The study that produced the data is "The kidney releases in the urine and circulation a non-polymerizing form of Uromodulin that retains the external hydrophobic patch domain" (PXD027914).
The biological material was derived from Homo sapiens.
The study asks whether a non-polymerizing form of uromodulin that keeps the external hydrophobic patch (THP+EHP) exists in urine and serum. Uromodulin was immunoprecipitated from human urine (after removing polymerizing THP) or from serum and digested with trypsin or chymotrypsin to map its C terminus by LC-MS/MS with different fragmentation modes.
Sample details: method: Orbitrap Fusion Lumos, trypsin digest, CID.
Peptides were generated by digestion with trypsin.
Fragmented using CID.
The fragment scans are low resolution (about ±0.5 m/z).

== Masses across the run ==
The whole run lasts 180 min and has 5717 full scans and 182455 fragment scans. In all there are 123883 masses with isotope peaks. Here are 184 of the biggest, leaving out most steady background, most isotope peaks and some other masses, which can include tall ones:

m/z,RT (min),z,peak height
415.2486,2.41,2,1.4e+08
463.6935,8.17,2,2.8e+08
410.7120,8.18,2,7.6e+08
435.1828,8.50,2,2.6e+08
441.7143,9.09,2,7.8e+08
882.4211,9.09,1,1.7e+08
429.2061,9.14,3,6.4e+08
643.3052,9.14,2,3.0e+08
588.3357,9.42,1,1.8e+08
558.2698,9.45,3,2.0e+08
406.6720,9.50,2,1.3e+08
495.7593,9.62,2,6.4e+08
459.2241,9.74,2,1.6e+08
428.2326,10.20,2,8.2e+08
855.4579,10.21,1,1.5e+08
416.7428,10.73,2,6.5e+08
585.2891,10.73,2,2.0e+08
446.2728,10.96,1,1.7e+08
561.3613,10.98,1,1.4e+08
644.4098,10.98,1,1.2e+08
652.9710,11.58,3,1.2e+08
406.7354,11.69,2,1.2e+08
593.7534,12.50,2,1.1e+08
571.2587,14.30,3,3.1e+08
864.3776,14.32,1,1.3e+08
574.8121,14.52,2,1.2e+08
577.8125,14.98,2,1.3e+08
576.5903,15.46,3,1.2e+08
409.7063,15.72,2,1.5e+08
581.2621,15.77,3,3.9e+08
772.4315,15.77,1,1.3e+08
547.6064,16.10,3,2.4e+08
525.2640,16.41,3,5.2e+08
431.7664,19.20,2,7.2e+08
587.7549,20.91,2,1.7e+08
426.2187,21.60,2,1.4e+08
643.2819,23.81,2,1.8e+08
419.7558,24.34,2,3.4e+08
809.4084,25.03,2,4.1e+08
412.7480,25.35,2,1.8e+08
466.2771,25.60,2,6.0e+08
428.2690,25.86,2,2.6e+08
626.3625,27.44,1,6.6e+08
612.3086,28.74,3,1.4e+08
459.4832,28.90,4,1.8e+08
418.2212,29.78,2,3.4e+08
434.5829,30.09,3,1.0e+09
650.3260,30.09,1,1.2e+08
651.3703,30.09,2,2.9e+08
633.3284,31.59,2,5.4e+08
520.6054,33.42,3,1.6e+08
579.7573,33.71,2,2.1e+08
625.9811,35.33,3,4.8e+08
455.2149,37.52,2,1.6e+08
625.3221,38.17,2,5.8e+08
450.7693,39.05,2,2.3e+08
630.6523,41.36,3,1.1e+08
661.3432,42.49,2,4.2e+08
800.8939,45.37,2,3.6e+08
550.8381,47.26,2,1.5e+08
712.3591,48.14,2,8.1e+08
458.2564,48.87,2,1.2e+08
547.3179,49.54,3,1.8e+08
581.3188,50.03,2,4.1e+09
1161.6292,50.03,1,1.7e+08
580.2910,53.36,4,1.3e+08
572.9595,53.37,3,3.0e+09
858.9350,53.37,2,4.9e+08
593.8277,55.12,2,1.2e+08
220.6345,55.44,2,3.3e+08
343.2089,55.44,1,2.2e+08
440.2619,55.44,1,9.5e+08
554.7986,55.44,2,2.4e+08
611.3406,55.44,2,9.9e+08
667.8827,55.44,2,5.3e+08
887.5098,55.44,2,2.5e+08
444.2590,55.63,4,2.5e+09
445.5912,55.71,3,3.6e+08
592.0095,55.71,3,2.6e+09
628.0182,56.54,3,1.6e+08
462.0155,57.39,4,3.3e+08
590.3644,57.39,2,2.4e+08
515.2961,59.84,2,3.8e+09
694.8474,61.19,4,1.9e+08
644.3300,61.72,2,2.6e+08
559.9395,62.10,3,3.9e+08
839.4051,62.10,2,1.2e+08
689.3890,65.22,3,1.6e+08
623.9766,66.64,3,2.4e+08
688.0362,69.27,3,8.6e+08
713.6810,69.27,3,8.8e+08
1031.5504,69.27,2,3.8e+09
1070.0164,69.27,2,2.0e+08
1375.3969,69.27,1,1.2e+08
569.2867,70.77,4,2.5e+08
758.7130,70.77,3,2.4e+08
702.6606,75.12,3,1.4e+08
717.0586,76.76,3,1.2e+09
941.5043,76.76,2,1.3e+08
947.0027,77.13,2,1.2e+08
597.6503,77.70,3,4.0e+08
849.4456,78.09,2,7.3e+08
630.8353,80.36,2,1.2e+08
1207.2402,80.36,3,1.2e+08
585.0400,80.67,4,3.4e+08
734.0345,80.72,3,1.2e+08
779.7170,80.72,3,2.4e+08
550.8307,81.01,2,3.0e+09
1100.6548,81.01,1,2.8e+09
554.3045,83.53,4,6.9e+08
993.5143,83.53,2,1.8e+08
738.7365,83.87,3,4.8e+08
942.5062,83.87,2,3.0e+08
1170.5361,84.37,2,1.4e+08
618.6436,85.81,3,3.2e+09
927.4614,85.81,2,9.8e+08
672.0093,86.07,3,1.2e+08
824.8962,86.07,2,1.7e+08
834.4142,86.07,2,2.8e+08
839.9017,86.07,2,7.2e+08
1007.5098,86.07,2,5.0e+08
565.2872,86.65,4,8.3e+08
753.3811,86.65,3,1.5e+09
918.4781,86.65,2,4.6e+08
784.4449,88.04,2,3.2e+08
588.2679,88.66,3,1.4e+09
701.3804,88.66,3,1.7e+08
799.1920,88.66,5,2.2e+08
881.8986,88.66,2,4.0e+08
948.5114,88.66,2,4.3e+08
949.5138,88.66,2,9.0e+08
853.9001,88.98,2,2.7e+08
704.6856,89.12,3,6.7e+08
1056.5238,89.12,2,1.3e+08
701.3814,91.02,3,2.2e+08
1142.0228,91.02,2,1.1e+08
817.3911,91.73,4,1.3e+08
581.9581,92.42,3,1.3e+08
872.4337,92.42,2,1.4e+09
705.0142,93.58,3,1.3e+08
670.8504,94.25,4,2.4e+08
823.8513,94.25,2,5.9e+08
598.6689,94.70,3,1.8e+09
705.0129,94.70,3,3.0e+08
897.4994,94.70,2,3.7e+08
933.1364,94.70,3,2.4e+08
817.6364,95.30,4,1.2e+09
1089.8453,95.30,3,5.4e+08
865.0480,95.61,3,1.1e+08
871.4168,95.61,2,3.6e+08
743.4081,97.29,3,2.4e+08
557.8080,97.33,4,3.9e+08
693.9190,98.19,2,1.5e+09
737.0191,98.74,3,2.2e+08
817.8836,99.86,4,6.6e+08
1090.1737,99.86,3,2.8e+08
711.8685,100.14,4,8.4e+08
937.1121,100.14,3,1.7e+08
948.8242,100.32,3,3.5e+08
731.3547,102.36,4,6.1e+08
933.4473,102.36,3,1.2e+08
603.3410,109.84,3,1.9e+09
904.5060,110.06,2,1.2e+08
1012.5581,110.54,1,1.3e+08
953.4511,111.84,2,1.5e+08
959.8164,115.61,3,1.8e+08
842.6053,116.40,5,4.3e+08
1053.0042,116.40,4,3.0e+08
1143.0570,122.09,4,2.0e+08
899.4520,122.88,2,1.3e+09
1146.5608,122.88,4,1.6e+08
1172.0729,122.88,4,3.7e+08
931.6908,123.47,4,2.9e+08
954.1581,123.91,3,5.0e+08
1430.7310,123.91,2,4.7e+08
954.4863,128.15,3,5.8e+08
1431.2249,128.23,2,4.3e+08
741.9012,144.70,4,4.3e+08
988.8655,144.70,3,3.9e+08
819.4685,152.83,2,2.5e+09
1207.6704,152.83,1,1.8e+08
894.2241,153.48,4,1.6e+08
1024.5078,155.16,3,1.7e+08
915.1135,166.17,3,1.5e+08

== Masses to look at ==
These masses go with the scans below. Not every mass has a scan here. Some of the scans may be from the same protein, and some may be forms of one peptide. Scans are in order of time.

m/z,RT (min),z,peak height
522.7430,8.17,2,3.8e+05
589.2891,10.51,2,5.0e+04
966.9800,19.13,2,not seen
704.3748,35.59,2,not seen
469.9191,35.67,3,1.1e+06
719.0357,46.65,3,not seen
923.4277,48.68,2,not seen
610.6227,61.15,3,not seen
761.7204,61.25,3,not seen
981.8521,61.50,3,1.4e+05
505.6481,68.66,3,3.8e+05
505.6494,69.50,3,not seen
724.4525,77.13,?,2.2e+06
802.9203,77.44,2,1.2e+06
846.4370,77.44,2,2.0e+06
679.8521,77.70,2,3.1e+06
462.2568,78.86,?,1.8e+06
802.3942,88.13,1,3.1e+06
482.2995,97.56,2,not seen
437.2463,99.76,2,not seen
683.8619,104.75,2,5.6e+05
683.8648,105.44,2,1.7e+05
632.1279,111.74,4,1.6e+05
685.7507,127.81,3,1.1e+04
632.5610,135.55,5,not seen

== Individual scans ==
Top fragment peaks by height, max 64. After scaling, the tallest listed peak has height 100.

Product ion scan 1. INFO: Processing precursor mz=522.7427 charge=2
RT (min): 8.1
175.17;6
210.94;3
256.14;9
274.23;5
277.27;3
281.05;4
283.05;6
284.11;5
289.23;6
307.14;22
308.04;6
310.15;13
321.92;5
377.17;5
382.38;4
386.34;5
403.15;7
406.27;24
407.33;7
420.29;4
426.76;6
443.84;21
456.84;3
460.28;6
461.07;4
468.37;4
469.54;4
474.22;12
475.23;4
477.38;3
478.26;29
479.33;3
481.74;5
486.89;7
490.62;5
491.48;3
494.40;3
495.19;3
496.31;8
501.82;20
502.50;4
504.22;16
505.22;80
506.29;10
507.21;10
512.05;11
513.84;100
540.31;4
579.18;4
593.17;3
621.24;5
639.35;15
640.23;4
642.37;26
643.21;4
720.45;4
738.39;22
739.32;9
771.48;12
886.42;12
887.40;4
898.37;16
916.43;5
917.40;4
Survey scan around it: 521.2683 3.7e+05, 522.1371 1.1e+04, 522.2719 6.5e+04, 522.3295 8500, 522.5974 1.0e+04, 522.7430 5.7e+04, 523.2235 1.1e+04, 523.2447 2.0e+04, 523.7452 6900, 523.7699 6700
Interpretation: GTDEHVVC[Carbamidomethyl]K
ID confidence: 99%
Peak assignments:
- y(2), 307.14
- y(3), 406.27
- y(4), 505.22
- y(5), 642.37
- y(6), 771.48
- y(7), 886.42
- y(7)^2+, 443.84
- b(3), 274.23
- b(4), 403.15
- b(5), 540.31
- b(6), 639.35
- b(7), 738.39
- b(8), 898.37
- y(2)-H2O, 289.23
- b(3)-H2O, 256.14
- b(6)-H2O, 621.24
- b(7)-H2O, 720.45
- prec-H2O^2+, 513.84
- y(3) M+1, 407.33
- y(4) M+1, 506.29
- b(6) M+1, 640.23
- y(5) M+1, 643.21
- b(7) M+1, 739.32
- y(7) M+1, 887.40

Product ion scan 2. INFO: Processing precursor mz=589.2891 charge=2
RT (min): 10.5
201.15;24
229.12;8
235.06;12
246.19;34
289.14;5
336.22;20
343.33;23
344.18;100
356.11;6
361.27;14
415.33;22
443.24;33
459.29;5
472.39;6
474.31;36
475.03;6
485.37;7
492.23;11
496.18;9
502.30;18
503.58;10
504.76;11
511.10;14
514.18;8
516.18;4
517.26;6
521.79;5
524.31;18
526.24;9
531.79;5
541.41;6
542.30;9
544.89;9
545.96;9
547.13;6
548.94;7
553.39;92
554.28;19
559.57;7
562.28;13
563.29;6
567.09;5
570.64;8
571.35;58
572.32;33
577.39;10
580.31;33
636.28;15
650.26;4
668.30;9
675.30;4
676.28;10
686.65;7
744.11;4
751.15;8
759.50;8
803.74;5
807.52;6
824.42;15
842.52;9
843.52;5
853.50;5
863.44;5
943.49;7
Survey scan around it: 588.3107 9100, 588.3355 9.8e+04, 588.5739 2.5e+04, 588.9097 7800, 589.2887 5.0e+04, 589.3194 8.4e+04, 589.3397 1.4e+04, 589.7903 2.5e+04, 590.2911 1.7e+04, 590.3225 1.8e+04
Interpretation: EGKQVGSGVTTD
ID confidence: 99%
Peak assignments:
- y(2), 235.06
- y(3), 336.22
- y(5), 492.23
- y(7), 636.28
- y(9), 863.44
- y(10)^2+, 496.18
- b(4), 443.24
- b(5), 542.30
- b(9), 842.52
- b(10), 943.49
- b(5)-H2O, 524.31
- b(7)-H2O, 668.30
- b(9)-H2O, 824.42
- prec-H2O^2+, 580.31
- b(9) M+1, 843.52

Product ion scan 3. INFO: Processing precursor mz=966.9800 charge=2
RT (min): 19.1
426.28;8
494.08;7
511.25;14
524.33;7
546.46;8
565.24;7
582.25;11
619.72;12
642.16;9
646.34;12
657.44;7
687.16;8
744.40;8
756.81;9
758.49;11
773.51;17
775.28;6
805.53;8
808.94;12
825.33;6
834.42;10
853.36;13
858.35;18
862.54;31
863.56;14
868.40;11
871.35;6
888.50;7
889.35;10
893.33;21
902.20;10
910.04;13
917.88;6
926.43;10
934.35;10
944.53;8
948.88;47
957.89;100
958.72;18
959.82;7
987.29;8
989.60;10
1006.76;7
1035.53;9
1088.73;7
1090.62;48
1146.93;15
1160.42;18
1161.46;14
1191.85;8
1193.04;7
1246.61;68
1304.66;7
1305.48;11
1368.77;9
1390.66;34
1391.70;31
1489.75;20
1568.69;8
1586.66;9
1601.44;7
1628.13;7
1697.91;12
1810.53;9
Interpretation: EGKQ[Deamidated]VGSGVTTDQVQAEAK
ID confidence: 95%
Peak assignments:
- y(5), 546.46
- y(7), 773.51
- y(8), 888.50
- y(9), 989.60
- y(10), 1090.62
- y(12), 1246.61
- y(14), 1390.66
- y(15), 1489.75
- b(7), 687.16
- b(8), 744.40
- b(10), 944.53
- b(12), 1160.42
- b(15)^2+, 758.49
- b(16), 1586.66
- y(8)-NH3, 871.35
- b(4)-H2O, 426.28
- b(6)-H2O, 582.25
- b(9)-H2O, 825.33
- b(10)-H2O, 926.43
- b(16)-H2O, 1568.69
- b(17)-H2O, 1697.91
- prec-H2O^2+, 957.89
- b(12) M+1, 1161.46
- y(14) M+1, 1391.70

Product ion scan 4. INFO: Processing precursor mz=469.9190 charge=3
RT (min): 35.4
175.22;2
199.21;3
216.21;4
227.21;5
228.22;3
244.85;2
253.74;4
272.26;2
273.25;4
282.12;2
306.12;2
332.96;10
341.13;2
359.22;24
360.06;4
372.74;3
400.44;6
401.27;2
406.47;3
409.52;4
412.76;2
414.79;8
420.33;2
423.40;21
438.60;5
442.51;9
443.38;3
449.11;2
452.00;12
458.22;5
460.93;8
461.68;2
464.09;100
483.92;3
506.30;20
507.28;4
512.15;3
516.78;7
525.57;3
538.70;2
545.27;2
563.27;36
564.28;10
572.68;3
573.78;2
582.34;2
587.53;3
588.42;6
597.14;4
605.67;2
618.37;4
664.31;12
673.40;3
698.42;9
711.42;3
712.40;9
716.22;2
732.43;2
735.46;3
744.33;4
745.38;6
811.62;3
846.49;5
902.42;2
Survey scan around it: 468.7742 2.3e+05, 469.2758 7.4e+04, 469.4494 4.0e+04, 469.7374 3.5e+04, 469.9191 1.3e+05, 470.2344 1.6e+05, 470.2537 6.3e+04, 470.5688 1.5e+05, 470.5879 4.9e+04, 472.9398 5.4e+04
Interpretation: SKLICQATGFSPR
ID confidence: 99%
Peak assignments:
- y(1), 175.22
- y(2), 272.26
- y(3), 359.22
- y(4), 506.30
- y(5), 563.27
- y(6), 664.31
- y(6)^2+, 332.96
- y(7), 735.46
- y(9)^2+, 483.92
- b(2), 216.21
- b(6), 673.40
- b(7), 744.33
- b(7)^2+, 372.74
- b(9), 902.42
- b(9)^2+, 452.00
- b(8)^2+ or y(8)-H2O^2+, 423.40
- b(4) or b(9)-H2O^2+, 442.51
- prec-H2O^3+, 464.09
- y(3) M+1, 360.06
- y(4) M+1, 507.28
- y(5) M+1, 564.28

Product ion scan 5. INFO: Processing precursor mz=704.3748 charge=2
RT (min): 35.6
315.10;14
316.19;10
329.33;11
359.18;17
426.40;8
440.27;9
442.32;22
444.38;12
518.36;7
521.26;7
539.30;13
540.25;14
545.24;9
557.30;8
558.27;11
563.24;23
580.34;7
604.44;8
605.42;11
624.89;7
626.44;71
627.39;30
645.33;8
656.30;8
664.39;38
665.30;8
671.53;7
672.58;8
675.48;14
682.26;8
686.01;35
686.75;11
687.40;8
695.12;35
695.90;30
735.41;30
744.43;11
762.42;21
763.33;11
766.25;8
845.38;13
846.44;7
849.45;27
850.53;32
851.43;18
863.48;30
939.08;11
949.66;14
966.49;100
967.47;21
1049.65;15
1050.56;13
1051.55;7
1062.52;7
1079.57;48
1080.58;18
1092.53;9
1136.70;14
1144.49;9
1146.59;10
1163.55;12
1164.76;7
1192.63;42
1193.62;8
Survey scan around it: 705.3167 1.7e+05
Same neutral mass as scan 4, in a different charge state and at about the same time. Shared peaks include scan 4's b(7), y(3), y(5), y(6) and y(7).
Interpretation: SKLICQATGFSPR
ID confidence: 99%
Peak assignments:
- y(3), 359.18
- y(5), 563.24
- y(6), 664.39
- y(7), 735.41
- y(8), 863.48
- y(9), 966.49
- y(10), 1079.57
- y(10)^2+, 540.25
- y(11), 1192.63
- b(3), 329.33
- b(4), 442.32
- b(7), 744.43
- b(10), 1049.65
- b(11), 1136.70
- y(10)-NH3, 1062.52
- b(6)-NH3, 656.30
- b(5) or y(5)-H2O, 545.24
- b(8) or y(8)-H2O, 845.38
- prec-H2O^2+, 695.12
- y(6) M+1, 665.30
- y(9) M+1, 967.47
- b(10) M+1, 1050.56
- y(10) M+1, 1080.58
- y(11) M+1, 1193.62

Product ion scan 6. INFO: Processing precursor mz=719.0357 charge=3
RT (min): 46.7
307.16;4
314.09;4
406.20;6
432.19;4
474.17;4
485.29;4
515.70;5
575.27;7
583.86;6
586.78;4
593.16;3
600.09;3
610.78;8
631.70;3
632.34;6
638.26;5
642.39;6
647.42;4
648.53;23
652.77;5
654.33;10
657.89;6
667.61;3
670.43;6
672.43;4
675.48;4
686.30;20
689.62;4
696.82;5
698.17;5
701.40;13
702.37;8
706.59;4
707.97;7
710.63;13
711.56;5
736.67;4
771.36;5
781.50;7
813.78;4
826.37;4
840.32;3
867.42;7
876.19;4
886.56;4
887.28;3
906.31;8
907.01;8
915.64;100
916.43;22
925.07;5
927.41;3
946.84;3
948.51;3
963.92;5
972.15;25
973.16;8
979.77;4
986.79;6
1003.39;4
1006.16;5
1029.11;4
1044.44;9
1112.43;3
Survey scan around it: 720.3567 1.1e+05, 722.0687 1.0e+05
Relative to scan 1, the neutral mass is about 1110.61 Da heavier. The peaks in common include scan 1's y(2), y(3), y(5) and y(6).
Interpretation: VLLPSKDVMQGTDEHVVC[Carbamidomethyl]K
ID confidence: 99%
Peak assignments:
- y(2), 307.16
- y(3), 406.20
- y(5), 642.39
- y(6), 771.36
- y(9), 1044.44
- y(10)^2+, 586.78
- y(16)^2+, 915.64
- y(17)^2+, 972.15
- y(17)^3+, 648.53
- y(18)^3+, 686.30

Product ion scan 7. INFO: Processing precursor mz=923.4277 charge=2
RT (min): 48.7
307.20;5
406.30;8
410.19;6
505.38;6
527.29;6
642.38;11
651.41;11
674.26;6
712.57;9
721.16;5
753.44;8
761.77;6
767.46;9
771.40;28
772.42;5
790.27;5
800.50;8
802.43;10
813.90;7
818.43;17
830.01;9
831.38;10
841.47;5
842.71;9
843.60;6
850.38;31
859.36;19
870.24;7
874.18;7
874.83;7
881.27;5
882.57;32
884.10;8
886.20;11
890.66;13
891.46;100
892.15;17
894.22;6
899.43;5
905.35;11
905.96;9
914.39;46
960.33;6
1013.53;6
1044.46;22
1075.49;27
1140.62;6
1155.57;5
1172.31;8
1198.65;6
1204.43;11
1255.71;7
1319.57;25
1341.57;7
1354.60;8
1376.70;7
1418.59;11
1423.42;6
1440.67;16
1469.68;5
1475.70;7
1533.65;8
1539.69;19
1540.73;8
Relative to scan 6, this peptide measures about 309.24 Da lighter. Shared peaks include that scan's y(2), y(3), y(5), y(6) and y(9).
Interpretation: PSKDVM[Oxidation]QGTDEHVVC[Carbamidomethyl]K
ID confidence: 99%
Peak assignments:
- y(2), 307.20
- y(3), 406.30
- y(4), 505.38
- y(5), 642.38
- y(6), 771.40
- y(9), 1044.46
- y(11), 1319.57
- y(12), 1418.59
- y(13), 1533.65
- y(13)^2+, 767.46
- y(15)^2+, 874.83
- b(5), 527.29
- b(6), 674.26
- b(7), 802.43
- b(8), 859.36
- b(9), 960.33
- b(10), 1075.49
- b(11), 1204.43
- b(12), 1341.57
- b(13), 1440.67
- b(14), 1539.69
- b(15)^2+, 850.38
- y(6)-H2O, 753.44
- y(10)-NH3, 1155.57
- y(11)-H2O^2+, 651.41
- b(4)-H2O, 410.19
- b(8)-H2O, 841.47
- y(14)^2+ or a(8), 831.38
- prec-H2O^2+, 914.39
- y(6) M+1, 772.42
- b(14) M+1, 1540.73

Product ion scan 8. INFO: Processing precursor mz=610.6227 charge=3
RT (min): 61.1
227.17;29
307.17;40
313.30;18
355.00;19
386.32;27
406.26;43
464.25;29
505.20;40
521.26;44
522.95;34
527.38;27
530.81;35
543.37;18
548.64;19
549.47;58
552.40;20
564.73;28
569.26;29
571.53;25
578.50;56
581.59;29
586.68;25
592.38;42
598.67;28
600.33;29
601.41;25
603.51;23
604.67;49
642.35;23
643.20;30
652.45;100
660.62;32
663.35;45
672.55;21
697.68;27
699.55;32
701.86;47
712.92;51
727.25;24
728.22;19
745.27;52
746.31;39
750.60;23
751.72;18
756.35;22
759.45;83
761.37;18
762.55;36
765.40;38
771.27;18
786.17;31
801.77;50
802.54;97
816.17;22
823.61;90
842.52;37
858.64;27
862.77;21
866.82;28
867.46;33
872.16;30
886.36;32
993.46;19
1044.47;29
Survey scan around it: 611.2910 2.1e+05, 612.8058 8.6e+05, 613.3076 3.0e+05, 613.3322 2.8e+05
Relative to scan 7, this peptide measures about 15.99 Da lighter. Recurring here: scan 7's b(5), y(2), y(3), y(4), y(5), y(6) and y(9). Moved by the same mass, divided by the ion's charge: that scan's b(15)^2+ to 842.52, y(13)^2+ to 759.45, y(15)^2+ to 866.82.
Interpretation: PSKDVMQGTDEHVVC[Carbamidomethyl]K
ID confidence: 99%
Peak assignments:
- y(2), 307.17
- y(3), 406.26
- y(4), 505.20
- y(5), 642.35
- y(6), 771.27
- y(6)^2+, 386.32
- y(7), 886.36
- y(9), 1044.47
- y(9)^2+, 522.95
- y(11)^2+, 652.45
- y(12)^2+, 701.86
- y(13)^2+, 759.45
- y(14)^2+, 823.61
- y(14)^3+, 549.47
- y(15)^2+, 866.82
- b(3), 313.30
- b(5), 527.38
- b(12)^2+, 663.35
- b(13)^2+, 712.92
- b(14)^2+, 762.55
- b(15)^2+, 842.52
- prec-H2O^3+, 604.67

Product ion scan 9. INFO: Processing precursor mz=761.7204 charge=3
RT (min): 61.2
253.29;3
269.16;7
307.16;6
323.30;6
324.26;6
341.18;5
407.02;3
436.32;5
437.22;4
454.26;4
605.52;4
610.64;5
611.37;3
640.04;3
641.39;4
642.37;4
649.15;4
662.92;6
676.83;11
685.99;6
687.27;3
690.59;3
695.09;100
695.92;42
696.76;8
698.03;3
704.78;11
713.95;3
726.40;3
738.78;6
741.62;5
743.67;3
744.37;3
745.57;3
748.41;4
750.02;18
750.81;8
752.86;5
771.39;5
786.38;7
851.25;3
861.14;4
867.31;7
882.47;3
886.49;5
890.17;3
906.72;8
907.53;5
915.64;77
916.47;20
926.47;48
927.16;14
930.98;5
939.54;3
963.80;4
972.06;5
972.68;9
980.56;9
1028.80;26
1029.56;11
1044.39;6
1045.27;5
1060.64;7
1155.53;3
Against scan 6, the neutral mass is about 128.05 Da heavier. Recurring here: scan 6's y(2), y(5), y(6), y(9), y(16)^2+ and y(17)^2+.
Interpretation: QVLLPSKDVMQGTDEHVVC[Carbamidomethyl]K
ID confidence: 99%
Peak assignments:
- y(2), 307.16
- y(5), 642.37
- y(6), 771.39
- y(7), 886.49
- y(9), 1044.39
- y(16)^2+, 915.64
- y(17)^2+, 972.06
- y(18)^2+, 1028.80
- b(3), 341.18
- b(4), 454.26
- b(9), 980.56
- b(16)^2+, 890.17
- b(17)^2+, 939.54
- b(3)-H2O, 323.30
- b(4)-H2O, 436.32
- y(16)-H2O^2+ or y(16)-NH3^2+, 906.72
- y(9) M+1, 1045.27

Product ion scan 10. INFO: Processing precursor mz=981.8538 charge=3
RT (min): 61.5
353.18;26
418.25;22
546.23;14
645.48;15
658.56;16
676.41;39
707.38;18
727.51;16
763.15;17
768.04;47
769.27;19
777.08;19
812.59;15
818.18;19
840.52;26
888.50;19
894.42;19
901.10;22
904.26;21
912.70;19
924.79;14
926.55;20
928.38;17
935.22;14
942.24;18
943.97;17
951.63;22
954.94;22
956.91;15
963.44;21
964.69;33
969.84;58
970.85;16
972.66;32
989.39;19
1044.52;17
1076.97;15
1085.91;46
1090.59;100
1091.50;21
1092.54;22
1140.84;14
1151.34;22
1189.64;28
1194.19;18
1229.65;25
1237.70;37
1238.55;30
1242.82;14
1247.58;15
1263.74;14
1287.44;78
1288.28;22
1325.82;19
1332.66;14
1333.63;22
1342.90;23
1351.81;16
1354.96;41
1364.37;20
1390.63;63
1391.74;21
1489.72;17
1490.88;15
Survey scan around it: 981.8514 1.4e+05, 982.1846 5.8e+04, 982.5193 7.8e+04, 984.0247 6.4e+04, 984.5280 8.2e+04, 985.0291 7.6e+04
Interpretation: QIQVSWLREGKQVGSGVTTDQVQAEAK at M+1
ID confidence: 98%
Peak assignments:
- y(4), 418.25
- y(5), 546.23
- y(6), 645.48
- y(8), 888.50
- y(9), 989.39
- y(10), 1090.59
- y(11), 1189.64
- y(13), 1333.63
- y(14), 1390.63
- y(15), 1489.72
- y(20)^2+, 1044.52
- y(22)^2+, 1194.19
- y(23)^2+, 1237.70
- y(24)^2+, 1287.44
- b(11), 1325.82
- b(12)^2+, 727.51
- b(13)^2+, 777.08
- b(20)^2+, 1085.91
- y(12)-NH3, 1229.65
- b(3)-NH3, 353.18
- b(13)-H2O^2+, 768.04
- y(10) M+1, 1091.50
- y(14) M+1, 1391.74
- y(15) M+1, 1490.88

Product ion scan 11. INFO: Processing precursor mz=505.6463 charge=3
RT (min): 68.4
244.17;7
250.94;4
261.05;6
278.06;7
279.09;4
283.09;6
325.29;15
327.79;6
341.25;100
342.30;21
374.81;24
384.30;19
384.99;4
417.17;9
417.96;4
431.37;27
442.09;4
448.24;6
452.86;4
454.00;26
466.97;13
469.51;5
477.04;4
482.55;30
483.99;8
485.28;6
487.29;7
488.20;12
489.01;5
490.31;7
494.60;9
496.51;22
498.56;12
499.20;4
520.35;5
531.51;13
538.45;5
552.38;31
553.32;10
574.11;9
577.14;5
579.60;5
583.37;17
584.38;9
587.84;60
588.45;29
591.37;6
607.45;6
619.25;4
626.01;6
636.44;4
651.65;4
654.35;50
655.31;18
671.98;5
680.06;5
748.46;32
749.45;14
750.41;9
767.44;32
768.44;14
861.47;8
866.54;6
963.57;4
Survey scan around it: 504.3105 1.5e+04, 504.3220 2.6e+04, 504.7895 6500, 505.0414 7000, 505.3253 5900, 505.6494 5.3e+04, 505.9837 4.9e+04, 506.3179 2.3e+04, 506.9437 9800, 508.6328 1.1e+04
Interpretation: KNVPLPVIAELPPK
ID confidence: 99%
Peak assignments:
- y(2), 244.17
- y(3), 341.25
- y(5), 583.37
- y(6), 654.35
- y(6)^2+, 327.79
- y(7), 767.44
- y(7)^2+, 384.30
- y(8), 866.54
- y(9), 963.57
- y(9)^2+, 482.55
- b(5), 552.38
- b(7), 748.46
- b(7)^2+, 374.81
- b(8), 861.47
- b(8)^2+, 431.37
- b(9)^2+, 466.97
- b(10)^2+, 531.51
- b(6)^2+ or b(3)-NH3, 325.29
- b(11)^2+ or y(11)^2+, 587.84
- b(5) M+1, 553.32
- y(6) M+1, 655.31
- b(7) M+1, 749.45
- y(7) M+1, 768.44

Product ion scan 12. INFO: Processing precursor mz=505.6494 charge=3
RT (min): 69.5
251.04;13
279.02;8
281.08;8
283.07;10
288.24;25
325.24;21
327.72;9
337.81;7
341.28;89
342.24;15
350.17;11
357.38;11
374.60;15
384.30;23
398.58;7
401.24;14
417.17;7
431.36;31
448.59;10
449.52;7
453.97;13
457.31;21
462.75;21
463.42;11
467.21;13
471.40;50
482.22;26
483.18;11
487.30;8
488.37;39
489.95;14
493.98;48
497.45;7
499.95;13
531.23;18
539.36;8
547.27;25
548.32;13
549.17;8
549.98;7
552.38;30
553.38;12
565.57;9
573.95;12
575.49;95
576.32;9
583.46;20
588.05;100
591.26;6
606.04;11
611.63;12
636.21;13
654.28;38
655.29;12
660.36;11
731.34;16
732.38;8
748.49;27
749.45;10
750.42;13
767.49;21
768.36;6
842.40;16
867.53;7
Same precursor as scan 11. Shared peaks include that scan's b(7), b(8)^2+, y(3), y(5), y(6), y(7), y(7)^2+ and y(9)^2+.
Interpretation: KNVPLPVIAELPPK
ID confidence: 99%
Peak assignments:
- y(3), 341.28
- y(5), 583.46
- y(6), 654.28
- y(7), 767.49
- y(7)^2+, 384.30
- y(9)^2+, 482.22
- b(5), 552.38
- b(7), 748.49
- b(8)^2+, 431.36
- b(11)^2+, 588.05
- b(3)-NH3 or b(6)^2+, 325.24
- prec-H2O^3+, 499.95
- b(5) M+1, 553.38
- y(6) M+1, 655.29
- b(7) M+1, 749.45
- y(7) M+1, 768.36

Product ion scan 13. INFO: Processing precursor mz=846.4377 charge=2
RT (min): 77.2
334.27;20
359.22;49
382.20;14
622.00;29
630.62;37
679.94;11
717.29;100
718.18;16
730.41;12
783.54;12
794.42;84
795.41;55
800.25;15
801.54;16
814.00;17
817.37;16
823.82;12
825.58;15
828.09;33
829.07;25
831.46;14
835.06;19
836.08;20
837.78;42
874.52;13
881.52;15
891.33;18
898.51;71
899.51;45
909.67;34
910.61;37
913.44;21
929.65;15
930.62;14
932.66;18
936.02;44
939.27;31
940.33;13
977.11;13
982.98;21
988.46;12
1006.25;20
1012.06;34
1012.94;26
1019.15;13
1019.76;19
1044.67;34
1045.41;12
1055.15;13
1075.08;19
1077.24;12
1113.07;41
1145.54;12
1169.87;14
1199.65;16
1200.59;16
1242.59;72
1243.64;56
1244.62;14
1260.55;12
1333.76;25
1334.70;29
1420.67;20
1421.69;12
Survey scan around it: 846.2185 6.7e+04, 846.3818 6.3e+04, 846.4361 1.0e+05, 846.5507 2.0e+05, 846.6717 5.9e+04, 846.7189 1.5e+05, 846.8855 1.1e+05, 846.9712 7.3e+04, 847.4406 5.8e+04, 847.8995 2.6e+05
Interpretation: SVFVPPRDGFFGNPR
ID confidence: 80%
Peak assignments:
- y(7), 794.42
- y(8), 909.67
- y(11)^2+, 630.62
- y(12)^2+, 679.94
- b(3), 334.27
- b(7), 783.54
- b(8), 898.51
- b(13), 1420.67
- y(10)-NH3, 1145.54
- b(8)-NH3, 881.52
- prec-H2O^2+, 837.78
- y(7) M+1, 795.41
- b(8) M+1, 899.51
- b(13) M+1, 1421.69

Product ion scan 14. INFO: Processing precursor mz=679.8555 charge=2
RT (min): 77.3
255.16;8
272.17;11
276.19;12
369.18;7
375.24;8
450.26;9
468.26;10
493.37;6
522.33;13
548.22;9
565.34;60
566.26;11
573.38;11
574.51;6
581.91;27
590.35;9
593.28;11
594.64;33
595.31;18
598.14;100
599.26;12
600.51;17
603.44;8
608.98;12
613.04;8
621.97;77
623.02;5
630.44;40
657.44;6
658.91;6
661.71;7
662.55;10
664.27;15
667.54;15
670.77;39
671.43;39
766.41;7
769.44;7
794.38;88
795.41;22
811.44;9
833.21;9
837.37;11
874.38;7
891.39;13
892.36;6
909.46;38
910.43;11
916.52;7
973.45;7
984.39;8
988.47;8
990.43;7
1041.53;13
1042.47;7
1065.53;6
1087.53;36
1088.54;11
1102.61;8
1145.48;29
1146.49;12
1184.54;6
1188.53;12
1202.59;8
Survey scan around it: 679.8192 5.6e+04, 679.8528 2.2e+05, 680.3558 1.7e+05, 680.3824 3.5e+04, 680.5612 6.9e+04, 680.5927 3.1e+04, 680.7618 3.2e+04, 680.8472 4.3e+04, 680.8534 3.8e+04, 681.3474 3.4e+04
Interpretation: VPPRDGFFGNPR
ID confidence: 99%
Peak assignments:
- y(2), 272.17
- y(5), 590.35
- y(7), 794.38
- y(8), 909.46
- y(9), 1065.53
- y(10)^2+, 581.91
- y(11)^2+, 630.44
- b(4), 450.26
- b(5), 565.34
- b(7), 769.44
- b(8), 916.52
- b(9), 973.45
- b(10), 1087.53
- b(11), 1184.54
- y(2)-NH3, 255.16
- y(8)-H2O, 891.39
- b(3)-H2O, 276.19
- b(5)-NH3, 548.22
- prec-H2O^2+, 670.77
- b(5) M+1, 566.26
- y(7) M+1, 795.41
- y(8) M+1, 910.43
- b(10) M+1, 1088.54

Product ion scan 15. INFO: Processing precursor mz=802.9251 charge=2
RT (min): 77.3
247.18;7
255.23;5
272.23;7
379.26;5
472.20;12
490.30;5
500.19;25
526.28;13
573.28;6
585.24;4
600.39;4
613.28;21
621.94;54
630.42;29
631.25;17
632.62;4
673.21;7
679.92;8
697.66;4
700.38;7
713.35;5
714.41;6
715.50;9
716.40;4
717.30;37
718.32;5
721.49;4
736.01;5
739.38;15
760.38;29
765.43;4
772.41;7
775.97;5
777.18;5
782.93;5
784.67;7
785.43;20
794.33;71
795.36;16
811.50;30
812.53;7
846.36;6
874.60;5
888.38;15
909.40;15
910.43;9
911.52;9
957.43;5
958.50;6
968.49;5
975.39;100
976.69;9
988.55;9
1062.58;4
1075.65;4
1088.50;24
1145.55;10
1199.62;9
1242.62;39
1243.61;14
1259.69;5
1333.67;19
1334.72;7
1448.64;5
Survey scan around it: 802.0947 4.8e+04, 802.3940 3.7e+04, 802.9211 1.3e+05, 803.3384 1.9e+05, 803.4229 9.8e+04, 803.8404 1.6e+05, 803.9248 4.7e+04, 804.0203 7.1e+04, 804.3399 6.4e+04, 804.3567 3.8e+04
Compared with scan 14, the neutral mass is about 246.14 Da heavier. Shared peaks include scan 14's y(2), y(8) and y(11)^2+. Shifted by that mass: that scan's b(5) to 811.50 (b(7) here), b(10) to 1333.67 (b(12) here).
Interpretation: VFVPPRDGFFGNPR
ID confidence: 85%
Peak assignments:
- y(2), 272.23
- y(8), 909.40
- y(11), 1259.69
- y(11)^2+, 630.42
- y(12)^2+, 679.92
- b(2), 247.18
- b(7), 811.50
- b(12), 1333.67
- y(2)-NH3, 255.23
- y(11)-NH3, 1242.62
- b(10)-NH3 or y(10)-NH3, 1145.55
- b(7) M+1, 812.53
- y(8) M+1, 910.43
- y(11)-NH3 M+1, 1243.61
- b(12) M+1, 1334.72

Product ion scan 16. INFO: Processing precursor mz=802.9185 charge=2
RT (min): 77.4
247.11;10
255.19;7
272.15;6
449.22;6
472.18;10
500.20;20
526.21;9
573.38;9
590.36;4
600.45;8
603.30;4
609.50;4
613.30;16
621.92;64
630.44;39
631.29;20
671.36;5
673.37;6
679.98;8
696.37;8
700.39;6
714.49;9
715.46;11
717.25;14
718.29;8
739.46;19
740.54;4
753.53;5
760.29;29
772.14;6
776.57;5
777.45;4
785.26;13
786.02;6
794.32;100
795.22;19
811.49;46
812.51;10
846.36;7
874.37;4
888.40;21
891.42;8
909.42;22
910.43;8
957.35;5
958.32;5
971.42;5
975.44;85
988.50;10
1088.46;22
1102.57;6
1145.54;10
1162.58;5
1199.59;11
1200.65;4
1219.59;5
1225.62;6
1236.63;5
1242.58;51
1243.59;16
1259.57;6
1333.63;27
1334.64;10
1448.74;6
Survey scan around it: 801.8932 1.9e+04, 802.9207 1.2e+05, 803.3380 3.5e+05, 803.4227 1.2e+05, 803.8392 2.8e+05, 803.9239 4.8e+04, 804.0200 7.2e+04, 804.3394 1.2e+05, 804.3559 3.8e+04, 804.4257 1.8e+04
The same precursor as scan 15 and at about the same time. Shared peaks include scan 15's b(2), b(7), b(12), y(2), y(8), y(11), y(11)^2+ and y(12)^2+.
Interpretation: VFVPPRDGFFGNPR
ID confidence: 99%
Peak assignments:
- y(2), 272.15
- y(5), 590.36
- y(7), 794.32
- y(8), 909.42
- y(11), 1259.57
- y(11)^2+, 630.44
- y(12)^2+, 679.98
- y(13)^2+, 753.53
- b(2), 247.11
- b(6), 696.37
- b(7), 811.49
- b(11), 1219.59
- b(12), 1333.63
- y(2)-NH3, 255.19
- y(8)-H2O, 891.42
- y(11)-NH3, 1242.58
- b(10)-NH3 or y(10)-NH3, 1145.54
- y(7) M+1, 795.22
- b(7) M+1, 812.51
- y(8) M+1, 910.43
- y(11)-NH3 M+1, 1243.59
- b(12) M+1, 1334.64

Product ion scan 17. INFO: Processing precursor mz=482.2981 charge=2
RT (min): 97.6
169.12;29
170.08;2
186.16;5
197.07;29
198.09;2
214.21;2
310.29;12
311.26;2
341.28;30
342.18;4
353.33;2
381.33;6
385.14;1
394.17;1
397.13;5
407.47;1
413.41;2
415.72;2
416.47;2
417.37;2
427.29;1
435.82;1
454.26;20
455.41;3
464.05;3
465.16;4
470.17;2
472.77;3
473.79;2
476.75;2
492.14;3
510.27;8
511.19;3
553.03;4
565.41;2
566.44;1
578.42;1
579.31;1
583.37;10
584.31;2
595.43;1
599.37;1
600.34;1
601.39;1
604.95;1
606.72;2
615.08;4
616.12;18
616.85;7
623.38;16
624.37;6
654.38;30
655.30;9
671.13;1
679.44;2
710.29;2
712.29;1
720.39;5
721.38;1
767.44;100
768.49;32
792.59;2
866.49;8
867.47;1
Relative to scan 11, the neutral mass is about 551.34 Da lighter. Recurring here: that scan's y(3), y(5), y(6), y(7) and y(8). Shifted by that mass: that scan's b(7) to 197.07 (b(2) here), b(8) to 310.29 (b(3) here).
Interpretation: PVIAELPPK
ID confidence: 99%
Peak assignments:
- y(3), 341.28
- y(4), 454.26
- y(5), 583.37
- y(6), 654.38
- y(7), 767.44
- y(8), 866.49
- b(2), 197.07
- b(3), 310.29
- b(4), 381.33
- b(5), 510.27
- b(6), 623.38
- b(7), 720.39
- y(5)-H2O, 565.41
- a(2), 169.12
- a(4), 353.33
- y(4) M+1, 455.41
- b(5) M+1, 511.19
- y(5) M+1, 584.31
- b(6) M+1, 624.37
- y(6) M+1, 655.30
- b(7) M+1, 721.38
- y(7) M+1, 768.49
- y(8) M+1, 867.47

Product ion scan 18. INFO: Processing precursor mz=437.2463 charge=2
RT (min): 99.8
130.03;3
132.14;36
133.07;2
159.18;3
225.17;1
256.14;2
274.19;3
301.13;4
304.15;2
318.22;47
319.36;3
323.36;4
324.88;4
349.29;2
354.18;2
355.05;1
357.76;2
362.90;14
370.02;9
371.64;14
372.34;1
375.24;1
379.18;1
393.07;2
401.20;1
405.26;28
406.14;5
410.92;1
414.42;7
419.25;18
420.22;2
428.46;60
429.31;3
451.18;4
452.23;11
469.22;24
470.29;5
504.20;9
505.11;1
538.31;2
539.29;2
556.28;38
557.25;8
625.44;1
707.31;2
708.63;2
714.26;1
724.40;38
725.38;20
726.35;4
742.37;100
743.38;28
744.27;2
Interpretation: QIQVSWL
ID confidence: 98%
Peak assignments:
- y(1), 132.14
- y(2), 318.22
- y(3), 405.26
- y(4), 504.20
- b(3), 370.02
- b(4), 469.22
- b(5), 556.28
- b(6), 742.37
- b(4)-H2O, 451.18
- b(4)-NH3, 452.23
- b(5)-H2O, 538.31
- b(5)-NH3, 539.29
- b(6)-H2O, 724.40
- prec-H2O^2+, 428.46
- imm. W, 159.18
- y(3) M+1, 406.14
- b(4) M+1, 470.29
- y(4) M+1, 505.11
- b(5) M+1, 557.25
- b(6) M+1, 743.38

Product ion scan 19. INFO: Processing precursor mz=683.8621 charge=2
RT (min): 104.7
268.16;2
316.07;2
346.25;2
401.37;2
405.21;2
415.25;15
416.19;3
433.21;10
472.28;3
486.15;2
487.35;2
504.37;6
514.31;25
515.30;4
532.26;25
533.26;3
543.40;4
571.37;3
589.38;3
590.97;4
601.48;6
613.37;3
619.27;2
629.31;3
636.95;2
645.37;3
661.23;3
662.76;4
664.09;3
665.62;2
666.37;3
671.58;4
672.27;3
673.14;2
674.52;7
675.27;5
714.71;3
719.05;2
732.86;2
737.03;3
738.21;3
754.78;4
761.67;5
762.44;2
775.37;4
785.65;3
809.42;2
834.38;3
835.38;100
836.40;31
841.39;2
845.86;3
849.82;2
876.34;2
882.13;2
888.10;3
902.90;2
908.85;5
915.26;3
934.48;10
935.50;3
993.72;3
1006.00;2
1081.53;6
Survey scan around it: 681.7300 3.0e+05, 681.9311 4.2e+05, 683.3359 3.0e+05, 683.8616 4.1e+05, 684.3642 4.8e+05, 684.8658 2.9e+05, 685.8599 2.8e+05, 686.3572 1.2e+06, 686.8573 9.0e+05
Interpretation: VSVFVPPRDGFF
ID confidence: 99%
Peak assignments:
- y(7), 835.38
- y(8), 934.48
- y(9), 1081.53
- b(4), 433.21
- b(5), 532.26
- b(6), 629.31
- b(3)-H2O, 268.16
- b(4)-H2O, 415.25
- b(5)-H2O, 514.31
- a(4), 405.21
- a(5), 504.37
- b(4)-H2O M+1, 416.19
- b(5) M+1, 533.26
- y(7) M+1, 836.40
- y(8) M+1, 935.50

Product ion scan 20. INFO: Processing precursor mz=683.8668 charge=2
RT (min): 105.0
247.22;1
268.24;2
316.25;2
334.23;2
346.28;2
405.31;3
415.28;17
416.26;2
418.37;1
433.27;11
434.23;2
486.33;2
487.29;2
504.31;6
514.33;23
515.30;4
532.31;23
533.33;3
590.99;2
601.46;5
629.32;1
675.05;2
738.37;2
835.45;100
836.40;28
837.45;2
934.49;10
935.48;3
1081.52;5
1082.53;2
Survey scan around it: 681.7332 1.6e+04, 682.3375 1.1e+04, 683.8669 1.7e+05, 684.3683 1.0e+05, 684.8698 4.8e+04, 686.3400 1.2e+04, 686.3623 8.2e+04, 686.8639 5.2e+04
The same precursor as scan 19 and at about the same time. Shared peaks include scan 19's b(4), b(5), b(6), y(7), y(8) and y(9).
Interpretation: VSVFVPPRDGFF
ID confidence: 99%
Peak assignments:
- y(7), 835.45
- y(8), 934.49
- y(9), 1081.52
- b(4), 433.27
- b(5), 532.31
- b(6), 629.32
- b(3)-H2O, 268.24
- b(4)-H2O, 415.28
- b(5)-H2O, 514.33
- a(4), 405.31
- a(5), 504.31
- b(4) M+1, 434.23
- b(5) M+1, 533.33
- y(7) M+1, 836.40
- y(8) M+1, 935.48
- y(9) M+1, 1082.53

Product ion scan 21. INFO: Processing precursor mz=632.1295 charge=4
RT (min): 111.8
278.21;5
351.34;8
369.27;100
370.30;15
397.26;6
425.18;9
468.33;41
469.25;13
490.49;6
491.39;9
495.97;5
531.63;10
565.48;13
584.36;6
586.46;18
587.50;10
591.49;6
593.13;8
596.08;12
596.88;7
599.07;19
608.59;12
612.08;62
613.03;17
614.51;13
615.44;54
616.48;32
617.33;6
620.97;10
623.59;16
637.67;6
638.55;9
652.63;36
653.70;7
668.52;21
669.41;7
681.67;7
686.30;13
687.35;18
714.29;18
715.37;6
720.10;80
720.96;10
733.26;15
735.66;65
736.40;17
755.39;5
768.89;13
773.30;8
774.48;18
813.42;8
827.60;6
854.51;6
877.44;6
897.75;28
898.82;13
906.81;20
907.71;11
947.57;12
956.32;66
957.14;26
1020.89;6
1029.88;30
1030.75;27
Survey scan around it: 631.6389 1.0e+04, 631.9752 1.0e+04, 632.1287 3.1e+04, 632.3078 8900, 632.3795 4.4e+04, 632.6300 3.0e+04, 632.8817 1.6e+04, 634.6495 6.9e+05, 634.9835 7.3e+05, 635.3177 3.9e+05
Interpretation: EKNVPLPVIAELPPKVSVFVPPR
ID confidence: 99%
Peak assignments:
- y(3), 369.27
- y(4), 468.33
- y(5), 615.44
- y(6), 714.29
- y(11)^2+, 612.08
- y(12)^2+, 668.52
- y(13)^2+, 733.26
- y(14)^2+, 768.89
- b(8), 877.44
- b(9)^2+, 495.97
- b(10)^2+, 531.63
- b(11)^2+, 596.08
- b(12)^2+, 652.63
- b(17)^2+, 906.81
- b(18)^2+, 956.32
- b(19)^2+, 1029.88
- b(20)^3+, 720.10
- y(3)-H2O, 351.34
- b(17)-H2O^2+, 897.75
- y(3) M+1, 370.30
- y(4) M+1, 469.25
- y(6) M+1, 715.37

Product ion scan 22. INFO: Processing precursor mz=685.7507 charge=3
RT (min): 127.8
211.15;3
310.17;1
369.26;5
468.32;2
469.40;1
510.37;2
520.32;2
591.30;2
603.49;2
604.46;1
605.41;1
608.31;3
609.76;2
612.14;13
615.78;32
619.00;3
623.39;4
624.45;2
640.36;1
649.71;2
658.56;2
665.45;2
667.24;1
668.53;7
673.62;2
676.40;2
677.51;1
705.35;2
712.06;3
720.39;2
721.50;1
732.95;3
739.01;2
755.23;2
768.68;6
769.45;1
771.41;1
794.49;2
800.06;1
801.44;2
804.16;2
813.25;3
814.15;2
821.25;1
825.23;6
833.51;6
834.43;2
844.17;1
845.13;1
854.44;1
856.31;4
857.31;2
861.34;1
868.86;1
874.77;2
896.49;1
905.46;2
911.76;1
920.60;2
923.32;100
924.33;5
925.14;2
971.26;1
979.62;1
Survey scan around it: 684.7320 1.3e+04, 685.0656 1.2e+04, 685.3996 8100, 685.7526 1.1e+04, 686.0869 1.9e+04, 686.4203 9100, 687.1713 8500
Relative to scan 21, this peptide measures about 470.26 Da lighter. Recurring here: scan 21's y(3), y(11)^2+, y(12)^2+, y(13)^2+ and y(14)^2+.
Interpretation: PLPVIAELPPKVSVFVPPR
ID confidence: 99%
Peak assignments:
- y(3), 369.26
- y(7), 801.44
- y(11)^2+, 612.14
- y(12)^2+, 668.53
- y(13)^2+, 732.95
- y(14)^2+, 768.68
- y(15)^2+, 825.23
- y(17)^2+, 923.32
- y(17)^3+, 615.78
- b(2), 211.15
- b(6), 591.30
- b(8), 833.51
- b(12)-H2O^2+, 619.00
- b(14)-H2O^2+, 712.06
- b(8) M+1, 834.43

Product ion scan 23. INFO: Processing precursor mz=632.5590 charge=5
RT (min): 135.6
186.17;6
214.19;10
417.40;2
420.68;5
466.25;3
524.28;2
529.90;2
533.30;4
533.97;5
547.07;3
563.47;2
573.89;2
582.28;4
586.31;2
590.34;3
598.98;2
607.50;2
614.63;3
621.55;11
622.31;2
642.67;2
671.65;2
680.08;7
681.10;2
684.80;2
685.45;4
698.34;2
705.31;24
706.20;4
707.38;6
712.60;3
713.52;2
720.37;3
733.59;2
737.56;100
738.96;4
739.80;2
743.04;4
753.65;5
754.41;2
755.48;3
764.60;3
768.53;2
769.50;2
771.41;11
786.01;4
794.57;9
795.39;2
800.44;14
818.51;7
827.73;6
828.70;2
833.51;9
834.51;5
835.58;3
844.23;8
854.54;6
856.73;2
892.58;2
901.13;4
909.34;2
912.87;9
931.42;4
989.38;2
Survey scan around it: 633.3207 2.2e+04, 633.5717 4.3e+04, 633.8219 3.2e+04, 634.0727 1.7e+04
Interpretation: NVPLPVIAELPPKVSVFVPPRDGFFGNPR
ID confidence: 98%
Peak assignments:
- y(5), 590.34
- y(6), 737.56
- y(7), 794.57
- y(19)^3+, 705.31
- y(25)^3+, 912.87
- b(2), 214.19
- b(7), 733.59
- b(16)^2+, 827.73
- b(17)^2+, 901.13
- a(2), 186.17
- y(7) M+1, 795.39

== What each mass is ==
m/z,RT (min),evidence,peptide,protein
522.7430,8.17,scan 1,GTDEHVVC[Carbamidomethyl]K,IGHM
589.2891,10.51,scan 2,EGKQVGSGVTTD,IGHM (or a close relative)
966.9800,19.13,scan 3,EGKQ[Deamidated]VGSGVTTDQVQAEAK,IGHM (or a close relative)
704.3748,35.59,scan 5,SKLICQATGFSPR,IGHM (or a close relative)
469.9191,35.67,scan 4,SKLICQATGFSPR,IGHM (or a close relative)
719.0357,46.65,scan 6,VLLPSKDVMQGTDEHVVC[Carbamidomethyl]K,IGHM
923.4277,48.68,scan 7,PSKDVM[Oxidation]QGTDEHVVC[Carbamidomethyl]K,IGHM
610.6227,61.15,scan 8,PSKDVMQGTDEHVVC[Carbamidomethyl]K,IGHM
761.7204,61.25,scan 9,QVLLPSKDVMQGTDEHVVC[Carbamidomethyl]K,IGHM
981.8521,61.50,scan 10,QIQVSWLREGKQVGSGVTTDQVQAEAK at M+1,IGHM
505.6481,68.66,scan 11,KNVPLPVIAELPPK,IGHM (or a close relative)
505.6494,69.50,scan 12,KNVPLPVIAELPPK,IGHM (or a close relative)
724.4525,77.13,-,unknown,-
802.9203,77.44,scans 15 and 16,VFVPPRDGFFGNPR,IGHM (or a close relative)
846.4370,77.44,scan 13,SVFVPPRDGFFGNPR (uncertain),"IGHM (or a close relative), if the peptide is right"
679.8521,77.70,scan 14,VPPRDGFFGNPR,IGHM (or a close relative)
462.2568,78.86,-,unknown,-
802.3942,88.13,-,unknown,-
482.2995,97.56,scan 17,PVIAELPPK,IGHM (or a close relative)
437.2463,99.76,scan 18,QIQVSWL,IGHM
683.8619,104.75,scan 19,VSVFVPPRDGFF,IGHM (or a close relative)
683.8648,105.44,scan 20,VSVFVPPRDGFF,IGHM (or a close relative)
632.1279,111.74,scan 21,EKNVPLPVIAELPPKVSVFVPPR,IGHM
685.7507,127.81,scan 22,PLPVIAELPPKVSVFVPPR,IGHM (or a close relative)
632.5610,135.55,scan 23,NVPLPVIAELPPKVSVFVPPRDGFFGNPR,IGHM (or a close relative)

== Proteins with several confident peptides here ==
- Scans 1, 2, 3, 4, 5, 6, 7, 8, 9, 10, 11, 12, 14, 15, 16, 17, 18, 19, 20, 21, 22 and 23: 17 peptides of Immunoglobulin heavy constant mu (IGHM, P01871). These scans cover residues 70-89, 98-128 and 130-169 of its 474 residues. 10 of the peptides could also come from a close relative. Scan 13 may belong here too.